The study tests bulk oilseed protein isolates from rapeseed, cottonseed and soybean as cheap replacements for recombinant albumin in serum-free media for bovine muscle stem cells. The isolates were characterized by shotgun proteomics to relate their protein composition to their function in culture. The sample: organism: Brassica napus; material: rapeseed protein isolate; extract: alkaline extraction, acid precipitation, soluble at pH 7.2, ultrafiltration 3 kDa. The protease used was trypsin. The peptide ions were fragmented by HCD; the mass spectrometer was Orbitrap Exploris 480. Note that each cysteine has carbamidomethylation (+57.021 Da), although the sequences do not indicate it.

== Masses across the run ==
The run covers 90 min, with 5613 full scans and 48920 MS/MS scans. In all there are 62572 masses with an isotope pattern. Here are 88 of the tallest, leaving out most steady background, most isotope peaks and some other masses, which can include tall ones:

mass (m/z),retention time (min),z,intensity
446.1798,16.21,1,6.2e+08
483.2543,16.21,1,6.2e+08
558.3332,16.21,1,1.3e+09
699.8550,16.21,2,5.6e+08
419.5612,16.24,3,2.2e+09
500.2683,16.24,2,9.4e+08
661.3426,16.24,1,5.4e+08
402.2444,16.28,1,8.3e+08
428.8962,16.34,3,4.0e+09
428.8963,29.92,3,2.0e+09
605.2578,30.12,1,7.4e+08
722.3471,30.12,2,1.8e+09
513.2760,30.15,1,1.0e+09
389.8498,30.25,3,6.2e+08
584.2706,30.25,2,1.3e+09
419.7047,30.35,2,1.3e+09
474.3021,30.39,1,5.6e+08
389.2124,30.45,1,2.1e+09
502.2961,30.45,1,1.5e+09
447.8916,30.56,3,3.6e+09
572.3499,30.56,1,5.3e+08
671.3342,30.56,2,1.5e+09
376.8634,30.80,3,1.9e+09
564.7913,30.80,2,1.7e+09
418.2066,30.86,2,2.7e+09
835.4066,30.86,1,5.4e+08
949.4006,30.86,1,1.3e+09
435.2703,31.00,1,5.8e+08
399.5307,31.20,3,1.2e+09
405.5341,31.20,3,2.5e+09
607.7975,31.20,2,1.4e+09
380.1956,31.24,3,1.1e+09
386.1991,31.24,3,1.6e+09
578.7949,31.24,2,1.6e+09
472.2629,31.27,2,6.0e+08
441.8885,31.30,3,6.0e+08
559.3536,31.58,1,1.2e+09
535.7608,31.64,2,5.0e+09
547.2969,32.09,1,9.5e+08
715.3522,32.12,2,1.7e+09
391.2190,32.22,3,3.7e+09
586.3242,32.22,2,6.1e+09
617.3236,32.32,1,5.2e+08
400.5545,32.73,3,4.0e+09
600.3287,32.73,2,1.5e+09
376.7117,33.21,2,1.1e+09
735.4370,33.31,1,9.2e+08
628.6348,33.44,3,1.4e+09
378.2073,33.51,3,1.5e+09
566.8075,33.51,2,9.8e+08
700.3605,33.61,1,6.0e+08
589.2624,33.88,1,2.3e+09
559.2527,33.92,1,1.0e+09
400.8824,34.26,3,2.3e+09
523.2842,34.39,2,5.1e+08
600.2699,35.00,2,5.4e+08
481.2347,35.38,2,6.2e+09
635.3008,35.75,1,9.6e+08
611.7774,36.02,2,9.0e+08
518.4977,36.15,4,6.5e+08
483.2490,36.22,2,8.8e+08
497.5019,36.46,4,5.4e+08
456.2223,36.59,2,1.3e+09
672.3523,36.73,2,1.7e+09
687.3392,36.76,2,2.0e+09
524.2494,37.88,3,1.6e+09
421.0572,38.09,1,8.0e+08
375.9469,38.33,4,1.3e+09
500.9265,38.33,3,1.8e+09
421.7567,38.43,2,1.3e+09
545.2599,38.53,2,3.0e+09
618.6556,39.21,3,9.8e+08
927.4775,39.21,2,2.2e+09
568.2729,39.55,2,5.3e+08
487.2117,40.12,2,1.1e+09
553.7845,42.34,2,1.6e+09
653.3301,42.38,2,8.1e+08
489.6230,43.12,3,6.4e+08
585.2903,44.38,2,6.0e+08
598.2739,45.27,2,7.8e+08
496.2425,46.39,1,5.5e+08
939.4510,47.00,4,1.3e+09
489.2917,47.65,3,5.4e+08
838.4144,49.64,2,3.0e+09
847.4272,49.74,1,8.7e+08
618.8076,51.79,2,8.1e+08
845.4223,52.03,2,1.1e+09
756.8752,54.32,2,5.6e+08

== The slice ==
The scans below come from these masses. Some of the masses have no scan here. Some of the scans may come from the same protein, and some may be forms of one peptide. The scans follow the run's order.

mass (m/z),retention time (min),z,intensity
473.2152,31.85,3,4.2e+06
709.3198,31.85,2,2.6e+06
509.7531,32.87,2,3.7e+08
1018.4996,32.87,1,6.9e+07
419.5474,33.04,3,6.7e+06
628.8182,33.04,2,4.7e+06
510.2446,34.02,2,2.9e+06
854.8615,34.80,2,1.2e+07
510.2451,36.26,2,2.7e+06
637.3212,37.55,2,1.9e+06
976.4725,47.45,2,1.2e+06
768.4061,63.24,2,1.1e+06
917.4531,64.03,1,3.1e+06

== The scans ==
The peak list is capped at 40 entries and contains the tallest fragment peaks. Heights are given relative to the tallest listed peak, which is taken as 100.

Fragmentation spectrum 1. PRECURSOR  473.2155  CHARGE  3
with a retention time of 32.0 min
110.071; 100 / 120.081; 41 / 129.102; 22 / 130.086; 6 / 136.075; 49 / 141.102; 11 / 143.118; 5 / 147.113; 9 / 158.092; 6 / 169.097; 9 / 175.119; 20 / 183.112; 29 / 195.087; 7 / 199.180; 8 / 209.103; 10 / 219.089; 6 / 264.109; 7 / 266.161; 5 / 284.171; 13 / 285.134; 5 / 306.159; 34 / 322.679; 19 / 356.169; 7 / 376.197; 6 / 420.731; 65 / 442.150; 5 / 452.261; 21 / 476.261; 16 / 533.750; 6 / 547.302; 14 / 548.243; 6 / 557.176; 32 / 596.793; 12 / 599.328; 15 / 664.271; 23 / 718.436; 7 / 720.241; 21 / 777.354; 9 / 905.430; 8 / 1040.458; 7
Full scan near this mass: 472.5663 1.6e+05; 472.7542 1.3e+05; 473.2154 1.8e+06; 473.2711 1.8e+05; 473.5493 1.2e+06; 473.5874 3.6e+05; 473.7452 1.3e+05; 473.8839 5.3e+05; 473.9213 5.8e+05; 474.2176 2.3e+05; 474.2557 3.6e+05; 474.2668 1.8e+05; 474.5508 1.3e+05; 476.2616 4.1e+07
Peak identities: y1 at 147.113; y2 at 284.171; y4 at 452.261; y5 at 599.328; b2 at 195.087; b4 at 442.150; b5 at 557.176; b6 at 720.241; y1-H2O at 129.102; y1-NH3 at 130.086; y2-H2O at 266.161; b3-H2O at 264.109; int. PA-CO at 141.102; int. PA at 169.097; int. AH at 209.103; imm H at 110.071; imm F at 120.081; imm Y at 136.075
Call: HGSCN[Deamidated]YVFPAHK
Est. probability: 0.99
Source protein: Defensin-like protein 1 (AFP1, P69240) (or a close relative)

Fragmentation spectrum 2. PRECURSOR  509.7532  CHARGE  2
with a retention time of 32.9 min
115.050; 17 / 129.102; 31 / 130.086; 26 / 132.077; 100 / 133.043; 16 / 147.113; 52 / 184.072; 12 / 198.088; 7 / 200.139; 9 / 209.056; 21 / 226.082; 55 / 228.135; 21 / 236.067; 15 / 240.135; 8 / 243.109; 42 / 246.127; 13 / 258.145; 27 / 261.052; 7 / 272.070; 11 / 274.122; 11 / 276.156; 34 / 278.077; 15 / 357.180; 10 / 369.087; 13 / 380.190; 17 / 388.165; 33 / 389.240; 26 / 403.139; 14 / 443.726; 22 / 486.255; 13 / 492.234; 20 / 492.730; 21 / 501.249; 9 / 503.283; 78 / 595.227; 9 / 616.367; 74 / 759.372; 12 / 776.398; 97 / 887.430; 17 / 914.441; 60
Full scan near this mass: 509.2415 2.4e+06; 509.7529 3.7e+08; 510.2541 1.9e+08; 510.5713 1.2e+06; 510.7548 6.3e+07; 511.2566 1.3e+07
Peak identities: y1 at 147.113; y2 at 276.156; y3 at 389.240; y4 at 503.283; y5 at 616.367; y6 at 776.398; b2 at 243.109; b3 at 403.139; y1-H2O at 129.102; y1-NH3 at 130.086; y2-H2O at 258.145; y4-NH3 at 486.255; y6-NH3 at 759.372; y6-NH3 2+ at 380.190; y7-NH3 at 887.430; y7-H2O 2+ at 443.726; b2-NH3 at 226.082; int. IN-CO at 200.139; int. IN at 228.135; int. CI-CO at 246.127; int. CI at 274.122; int. NLE at 357.180; int. CIN at 388.165; int. CINL at 501.249; imm C(cam) at 133.043
Call: NQCINLEK
Est. probability: 0.99
Source protein: Defensin-like protein 1 (AFP1, P69240)

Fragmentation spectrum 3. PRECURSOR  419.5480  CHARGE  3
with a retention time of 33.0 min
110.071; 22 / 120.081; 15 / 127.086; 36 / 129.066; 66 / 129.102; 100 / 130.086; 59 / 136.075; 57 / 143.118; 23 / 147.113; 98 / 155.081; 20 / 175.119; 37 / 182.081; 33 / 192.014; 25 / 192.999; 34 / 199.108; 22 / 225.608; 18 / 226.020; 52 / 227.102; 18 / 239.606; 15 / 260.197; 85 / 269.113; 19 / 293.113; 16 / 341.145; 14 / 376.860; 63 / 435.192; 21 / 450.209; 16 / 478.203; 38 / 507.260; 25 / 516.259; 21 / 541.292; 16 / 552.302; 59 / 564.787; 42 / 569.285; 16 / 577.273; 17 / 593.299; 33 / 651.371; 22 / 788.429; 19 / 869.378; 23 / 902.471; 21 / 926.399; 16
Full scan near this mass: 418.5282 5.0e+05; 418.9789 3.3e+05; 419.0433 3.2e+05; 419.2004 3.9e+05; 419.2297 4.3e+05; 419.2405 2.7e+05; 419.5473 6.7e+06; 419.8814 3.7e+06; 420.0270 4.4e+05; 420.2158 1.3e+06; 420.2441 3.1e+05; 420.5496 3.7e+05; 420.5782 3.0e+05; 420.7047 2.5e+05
Peak identities: y1 at 147.113; y2 at 260.197; y4 at 552.302; y5 at 651.371; y6 at 788.429; y7 at 902.471; y8 2+ at 516.259; y9 2+ at 564.787; y9 3+ at 376.860; y10 2+ at 593.299; b2 at 129.066; y1-H2O at 129.102; y1-NH3 at 130.086; y8-H2O 2+ at 507.260; int. GP-CO at 127.086; int. GP at 155.081; int. PE-CO at 199.108; int. PE at 227.102; int. YE at 293.113; int. PEN at 341.145; int. PENH at 478.203; int. PENHV at 577.273; imm H at 110.071; imm Y at 136.075
Call: AGPENHVYELK
Est. probability: 0.99
Source protein: CS domain-containing protein (HID58_047990, A0ABQ8B0Y2)

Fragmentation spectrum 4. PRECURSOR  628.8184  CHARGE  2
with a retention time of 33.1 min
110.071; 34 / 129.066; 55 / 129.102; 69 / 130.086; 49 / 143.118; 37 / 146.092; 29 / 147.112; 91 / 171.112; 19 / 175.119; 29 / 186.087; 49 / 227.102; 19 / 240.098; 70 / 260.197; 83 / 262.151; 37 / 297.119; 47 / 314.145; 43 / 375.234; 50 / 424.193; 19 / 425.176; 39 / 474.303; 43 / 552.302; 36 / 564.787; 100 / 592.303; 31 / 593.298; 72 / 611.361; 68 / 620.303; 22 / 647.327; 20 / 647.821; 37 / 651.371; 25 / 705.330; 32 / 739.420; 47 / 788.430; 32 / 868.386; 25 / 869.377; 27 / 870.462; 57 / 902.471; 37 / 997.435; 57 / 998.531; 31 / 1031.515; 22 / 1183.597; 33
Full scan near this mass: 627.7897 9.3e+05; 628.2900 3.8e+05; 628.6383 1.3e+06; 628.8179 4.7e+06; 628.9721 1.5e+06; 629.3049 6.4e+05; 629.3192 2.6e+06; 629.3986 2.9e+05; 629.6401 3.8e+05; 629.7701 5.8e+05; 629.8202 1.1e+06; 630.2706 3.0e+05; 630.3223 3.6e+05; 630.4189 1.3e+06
Same neutral mass as scan 3, in a different charge state and at about the same time. Shared peaks include that scan's y1, y2, y4, y5, y6, y7, y9 2+ and y10 2+.
Peak identities: y1 at 147.112; y2 at 260.197; y4 at 552.302; y5 at 651.371; y6 at 788.430; y7 at 902.471; y8 at 1031.515; y9 2+ at 564.787; y10 2+ at 593.298; b2 at 129.066; b7 at 705.330; b8 at 868.386; b9 at 997.435; y1-H2O at 129.102; y1-NH3 at 130.086; p-NH3 2+ at 620.303; int. PE at 227.102; imm H at 110.071
Call: AGPENHVYELK
Est. probability: 0.99
Source protein: CS domain-containing protein (HID58_047990, A0ABQ8B0Y2)
Probable co-eluting peptide: QQGQMQGQQMQHVISR, 3+, precursor 628.63. Ions: y1 at 175.119; y2 at 262.151; b3 at 314.145; y3 at 375.234; y4 at 474.303; y5 at 611.361; y6 at 739.420; y7 at 870.462; y10 at 1183.597

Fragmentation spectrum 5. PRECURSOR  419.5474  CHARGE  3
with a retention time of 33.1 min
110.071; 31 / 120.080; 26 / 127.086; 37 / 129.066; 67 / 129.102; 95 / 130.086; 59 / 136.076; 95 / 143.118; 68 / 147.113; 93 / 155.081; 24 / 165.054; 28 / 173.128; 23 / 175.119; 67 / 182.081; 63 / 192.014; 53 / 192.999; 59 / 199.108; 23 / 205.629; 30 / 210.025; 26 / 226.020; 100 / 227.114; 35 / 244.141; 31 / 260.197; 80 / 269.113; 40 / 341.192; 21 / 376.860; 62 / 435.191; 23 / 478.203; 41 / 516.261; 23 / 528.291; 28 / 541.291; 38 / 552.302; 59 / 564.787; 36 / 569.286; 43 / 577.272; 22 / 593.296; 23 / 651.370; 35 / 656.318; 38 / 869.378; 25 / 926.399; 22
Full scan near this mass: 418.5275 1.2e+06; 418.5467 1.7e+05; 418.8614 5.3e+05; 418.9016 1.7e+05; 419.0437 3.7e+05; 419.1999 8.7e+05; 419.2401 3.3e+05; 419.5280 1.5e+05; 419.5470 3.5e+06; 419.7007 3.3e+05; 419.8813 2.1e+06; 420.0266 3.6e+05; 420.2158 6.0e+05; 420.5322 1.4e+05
Same precursor as scan 3 and at about the same time. The peaks in common include scan 3's y1, y2, y4, y5, y8 2+, y9 2+, y9 3+ and y10 2+.
Peak identities: y1 at 147.113; y2 at 260.197; y4 at 552.302; y5 at 651.370; y8 2+ at 516.261; y9 2+ at 564.787; y9 3+ at 376.860; y10 2+ at 593.296; b2 at 129.066; y1-H2O at 129.102; y1-NH3 at 130.086; int. PENH at 478.203; int. PENHV at 577.272; imm H at 110.071; imm Y at 136.076
Call: AGPENHVYELK
Est. probability: 0.99
Source protein: CS domain-containing protein (HID58_047990, A0ABQ8B0Y2)

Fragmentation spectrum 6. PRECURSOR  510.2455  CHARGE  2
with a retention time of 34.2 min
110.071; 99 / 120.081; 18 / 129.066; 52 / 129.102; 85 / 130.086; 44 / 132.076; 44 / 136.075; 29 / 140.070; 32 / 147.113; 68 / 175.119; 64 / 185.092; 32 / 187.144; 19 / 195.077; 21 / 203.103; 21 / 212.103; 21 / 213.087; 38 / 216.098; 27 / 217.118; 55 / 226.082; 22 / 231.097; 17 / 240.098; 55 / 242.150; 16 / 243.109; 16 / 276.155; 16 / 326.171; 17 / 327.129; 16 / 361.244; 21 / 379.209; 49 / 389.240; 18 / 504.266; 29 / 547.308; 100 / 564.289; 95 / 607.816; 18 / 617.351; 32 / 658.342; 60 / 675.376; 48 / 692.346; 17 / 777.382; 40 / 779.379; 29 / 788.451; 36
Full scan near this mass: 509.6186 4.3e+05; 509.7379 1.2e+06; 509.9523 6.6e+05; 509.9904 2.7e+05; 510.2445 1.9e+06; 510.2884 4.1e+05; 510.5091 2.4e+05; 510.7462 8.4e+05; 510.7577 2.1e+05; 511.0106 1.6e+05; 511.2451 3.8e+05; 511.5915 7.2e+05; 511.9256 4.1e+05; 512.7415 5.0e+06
Relative to scan 2, this peptide measures about 0.98 Da heavier. Shared peaks include that scan's b2, y1, y2 and y3. Shifted by that mass: that scan's y4 to 504.266, y5 to 617.351, y6 to 777.382.
Peak identities: y1 at 147.113; y2 at 276.155; y3 at 389.240; y4 at 504.266; y5 at 617.351; y6 at 777.382; b2 at 243.109; y1-H2O at 129.102; y1-NH3 at 130.086; b2-NH3 at 226.082
Call: NQCIN[Deamidated]LEK
Est. probability: 0.99
Source protein: Defensin-like protein 1 (AFP1, P69240)

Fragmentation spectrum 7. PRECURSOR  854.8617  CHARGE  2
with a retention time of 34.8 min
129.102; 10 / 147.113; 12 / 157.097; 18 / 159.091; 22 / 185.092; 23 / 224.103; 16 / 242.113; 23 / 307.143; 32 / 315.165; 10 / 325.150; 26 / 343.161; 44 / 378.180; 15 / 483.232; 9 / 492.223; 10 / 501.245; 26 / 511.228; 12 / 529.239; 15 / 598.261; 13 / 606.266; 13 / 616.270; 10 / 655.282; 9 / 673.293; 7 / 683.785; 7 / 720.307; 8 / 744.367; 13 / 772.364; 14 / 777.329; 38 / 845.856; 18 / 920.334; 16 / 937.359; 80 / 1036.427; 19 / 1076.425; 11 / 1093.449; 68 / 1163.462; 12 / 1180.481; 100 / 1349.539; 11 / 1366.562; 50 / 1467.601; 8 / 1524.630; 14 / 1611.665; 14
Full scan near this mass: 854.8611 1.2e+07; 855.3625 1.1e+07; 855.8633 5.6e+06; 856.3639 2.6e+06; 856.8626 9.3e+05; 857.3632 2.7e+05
Peak identities: y1 at 147.113; y2 at 307.143; y3 at 378.180; y4 at 492.223; y5 at 606.266; y6 at 720.307; y7 at 777.329; y8 at 937.359; y9 at 1036.427; y10 at 1093.449; y11 at 1180.481; y12 at 1366.562; y12 2+ at 683.785; y13 at 1467.601; y14 at 1524.630; y15 at 1611.665; b2 at 185.092; b3 at 242.113; b4 at 343.161; b5 at 529.239; b6 at 616.270; b7 at 673.293; b8 at 772.364; y1-H2O at 129.102; y8-NH3 at 920.334; y10-NH3 at 1076.425; y11-NH3 at 1163.462; y12-NH3 at 1349.539; b3-H2O at 224.103; b4-H2O at 325.150; b5-H2O at 511.228; b6-H2O at 598.261; b7-H2O at 655.282; a2 at 157.097; a4 at 315.165; a5 at 501.245; a8 at 744.367; p-H2O 2+ at 845.856; imm W at 159.091
Call: PSGTWSGVCGNNNACK
Est. probability: 0.99
Source protein: Defensin-like protein 1 (AFP1, P69240) (or a close relative)

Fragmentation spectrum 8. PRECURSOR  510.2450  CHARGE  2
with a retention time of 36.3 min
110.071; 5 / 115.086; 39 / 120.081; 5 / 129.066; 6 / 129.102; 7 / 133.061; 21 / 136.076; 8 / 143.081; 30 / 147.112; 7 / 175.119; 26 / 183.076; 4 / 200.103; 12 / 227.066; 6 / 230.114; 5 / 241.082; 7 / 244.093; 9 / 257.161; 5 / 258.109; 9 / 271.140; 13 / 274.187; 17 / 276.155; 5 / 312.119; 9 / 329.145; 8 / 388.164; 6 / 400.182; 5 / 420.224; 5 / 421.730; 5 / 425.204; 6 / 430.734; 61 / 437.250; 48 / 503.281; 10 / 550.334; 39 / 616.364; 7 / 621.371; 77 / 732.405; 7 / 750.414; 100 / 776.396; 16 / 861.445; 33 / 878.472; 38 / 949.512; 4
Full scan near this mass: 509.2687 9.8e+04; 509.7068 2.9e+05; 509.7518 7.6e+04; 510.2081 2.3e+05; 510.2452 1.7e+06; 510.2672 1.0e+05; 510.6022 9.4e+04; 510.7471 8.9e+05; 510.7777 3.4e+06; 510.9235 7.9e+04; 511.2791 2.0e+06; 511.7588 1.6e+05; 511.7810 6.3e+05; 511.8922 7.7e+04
Compared with scan 2, the neutral mass is about 0.98 Da heavier. Recurring here: that scan's y1, y2, y4, y5 and y6. Shifted by that mass: that scan's b2 to 244.093.
Peak identities: y1 at 147.112; y2 at 276.155; y4 at 503.281; y5 at 616.364; y6 at 776.396; b2 at 244.093; y1-H2O at 129.102; b2-NH3 at 227.066
Call: NQ[Deamidated]CINLEK
Est. probability: 0.55
Other candidates: N[Deamidated]QCINLEK (prob. 0.35)
Source protein: Defensin-like protein 1 (AFP1, P69240)

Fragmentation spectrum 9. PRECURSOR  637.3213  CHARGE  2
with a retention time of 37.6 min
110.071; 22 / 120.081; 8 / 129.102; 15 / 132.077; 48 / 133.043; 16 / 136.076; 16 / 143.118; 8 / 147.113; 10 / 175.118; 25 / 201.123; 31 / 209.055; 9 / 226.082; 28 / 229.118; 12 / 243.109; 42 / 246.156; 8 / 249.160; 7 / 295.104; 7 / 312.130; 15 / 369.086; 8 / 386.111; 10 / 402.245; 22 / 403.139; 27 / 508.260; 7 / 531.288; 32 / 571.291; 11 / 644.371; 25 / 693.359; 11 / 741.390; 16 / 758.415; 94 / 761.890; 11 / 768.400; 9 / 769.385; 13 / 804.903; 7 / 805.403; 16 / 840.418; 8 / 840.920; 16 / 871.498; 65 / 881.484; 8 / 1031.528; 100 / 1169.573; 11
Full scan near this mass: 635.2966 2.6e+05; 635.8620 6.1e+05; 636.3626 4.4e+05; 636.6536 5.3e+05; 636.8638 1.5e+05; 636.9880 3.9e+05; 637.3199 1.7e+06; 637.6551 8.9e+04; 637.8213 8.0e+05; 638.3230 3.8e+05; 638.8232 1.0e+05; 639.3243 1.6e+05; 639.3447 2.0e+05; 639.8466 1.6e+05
Against scan 2, the neutral mass is about 255.14 Da heavier. Recurring here: that scan's b2 and b3. Shifted by that mass: scan 2's y1 to 402.245 (y3 here), y2 to 531.288 (y4 here), y3 to 644.371 (y5 here), y4 to 758.415 (y6 here), y5 to 871.498 (y7 here).
Peak identities: y1 at 175.118; y2 at 246.156; y3 at 402.245; y4 at 531.288; y5 at 644.371; y6 at 758.415; y7 at 871.498; y8 at 1031.528; b2 at 243.109; b3 at 403.139; y6-NH3 at 741.390; y9-H2O 2+ at 571.291; b2-NH3 at 226.082; b3-NH3 at 386.111; imm C(cam) at 133.043
Call: NQCINLEK[Formyl]AR
Est. probability: 0.90
Source protein: Defensin-like protein 1 (AFP1, P69240)

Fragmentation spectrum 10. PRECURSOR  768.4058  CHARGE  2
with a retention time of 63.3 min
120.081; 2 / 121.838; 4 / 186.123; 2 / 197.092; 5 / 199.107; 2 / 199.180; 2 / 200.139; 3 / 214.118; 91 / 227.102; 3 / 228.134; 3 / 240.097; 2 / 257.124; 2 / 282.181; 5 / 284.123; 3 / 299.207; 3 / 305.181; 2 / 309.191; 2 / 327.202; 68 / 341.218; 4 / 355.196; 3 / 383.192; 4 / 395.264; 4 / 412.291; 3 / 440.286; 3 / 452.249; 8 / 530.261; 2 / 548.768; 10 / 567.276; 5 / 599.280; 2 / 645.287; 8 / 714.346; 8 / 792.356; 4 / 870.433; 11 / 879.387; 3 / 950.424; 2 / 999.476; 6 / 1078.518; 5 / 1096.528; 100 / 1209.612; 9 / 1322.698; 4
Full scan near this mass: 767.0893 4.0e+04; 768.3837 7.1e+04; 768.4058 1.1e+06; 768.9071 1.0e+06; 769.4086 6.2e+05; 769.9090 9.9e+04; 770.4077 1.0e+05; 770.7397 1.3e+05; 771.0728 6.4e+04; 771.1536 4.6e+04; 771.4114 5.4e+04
Peak identities: y3 at 305.181; y4 at 452.249; y5 at 567.276; y6 at 714.346; y8 at 870.433; y9 at 999.476; y10 at 1096.528; y10 2+ at 548.768; y11 at 1209.612; y12 at 1322.698; b2 at 214.118; b3 at 327.202; b4 at 440.286; y2-H2O at 200.139; y10-H2O at 1078.518; b2-NH3 at 197.092; b3-H2O at 309.191; a2 at 186.123; a3 at 299.207; a4 at 412.291; int. PE-CO at 199.107; int. PE at 227.102; int. NL at 228.134; int. PEG at 284.123; int. NLL at 341.218; int. PEGV at 383.192; int. PEGVF at 530.261; int. PEGVFD at 645.287; imm F at 120.081
Call: VNLLPEGVFDFSAK
Est. probability: 0.99
Source protein: CS domain-containing protein (HID58_047990, A0ABQ8B0Y2)

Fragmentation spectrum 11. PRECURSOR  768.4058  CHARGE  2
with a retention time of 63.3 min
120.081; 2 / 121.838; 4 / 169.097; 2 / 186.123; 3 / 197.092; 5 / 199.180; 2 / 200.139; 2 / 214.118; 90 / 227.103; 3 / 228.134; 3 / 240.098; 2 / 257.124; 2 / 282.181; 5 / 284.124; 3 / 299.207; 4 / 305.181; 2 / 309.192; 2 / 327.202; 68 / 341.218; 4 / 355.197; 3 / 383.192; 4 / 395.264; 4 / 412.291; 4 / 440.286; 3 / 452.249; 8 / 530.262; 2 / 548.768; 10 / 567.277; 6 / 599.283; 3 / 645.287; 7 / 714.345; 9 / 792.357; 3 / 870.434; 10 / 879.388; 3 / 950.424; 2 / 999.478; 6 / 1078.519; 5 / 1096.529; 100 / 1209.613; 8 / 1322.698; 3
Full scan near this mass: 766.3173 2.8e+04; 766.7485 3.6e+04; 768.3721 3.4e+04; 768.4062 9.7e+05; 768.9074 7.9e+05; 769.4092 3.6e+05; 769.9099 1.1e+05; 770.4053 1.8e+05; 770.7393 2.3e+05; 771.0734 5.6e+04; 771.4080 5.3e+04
Same precursor as scan 10 and at about the same time. The peaks in common include scan 10's y5, y6, y8, y9, y10, y10 2+, y11 and y12.
Peak identities: y3 at 305.181; y4 at 452.249; y5 at 567.277; y6 at 714.345; y8 at 870.434; y9 at 999.478; y10 at 1096.529; y10 2+ at 548.768; y11 at 1209.613; y12 at 1322.698; b2 at 214.118; b3 at 327.202; b4 at 440.286; y2-H2O at 200.139; y10-H2O at 1078.519; b2-NH3 at 197.092; b3-H2O at 309.192; a2 at 186.123; a3 at 299.207; a4 at 412.291; int. PE at 227.103; int. NL at 228.134; int. PEG at 284.124; int. NLL at 341.218; int. PEGV at 383.192; int. PEGVF at 530.262; int. PEGVFD at 645.287; imm F at 120.081
Call: VNLLPEGVFDFSAK
Est. probability: 0.99
Source protein: CS domain-containing protein (HID58_047990, A0ABQ8B0Y2)

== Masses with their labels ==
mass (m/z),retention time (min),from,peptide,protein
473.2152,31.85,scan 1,HGSCN[Deamidated]YVFPAHK,AFP1 (or a close relative)
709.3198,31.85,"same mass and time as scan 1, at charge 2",HGSCN[Deamidated]YVFPAHK,AFP1 (or a close relative)
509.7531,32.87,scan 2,NQCINLEK,AFP1
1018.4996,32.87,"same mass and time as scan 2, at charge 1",NQCINLEK,AFP1
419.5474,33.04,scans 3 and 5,AGPENHVYELK,CS domain-containing protein (A0ABQ8B0Y2)
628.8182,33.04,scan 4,AGPENHVYELK,CS domain-containing protein (A0ABQ8B0Y2)
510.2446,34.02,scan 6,NQCIN[Deamidated]LEK,AFP1
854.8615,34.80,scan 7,PSGTWSGVCGNNNACK,AFP1 (or a close relative)
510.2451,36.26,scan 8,NQ[Deamidated]CINLEK (site uncertain),AFP1
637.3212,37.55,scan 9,NQCINLEK[Formyl]AR,AFP1
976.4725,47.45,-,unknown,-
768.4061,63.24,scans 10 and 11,VNLLPEGVFDFSAK,CS domain-containing protein (A0ABQ8B0Y2)
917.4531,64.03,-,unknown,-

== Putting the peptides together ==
- Scans 1, 2, 6, 7, 8 and 9: 4 peptides of Defensin-like protein 1 (AFP1, P69240). These scans cover residues 7-44 of its 44 residues. 2 of the peptides could also come from a close relative.
- Scans 3, 4, 5, 10 and 11: 2 peptides of CS domain-containing protein (HID58_047990, A0ABQ8B0Y2). These scans cover residues 991-1015 of its 1164 residues.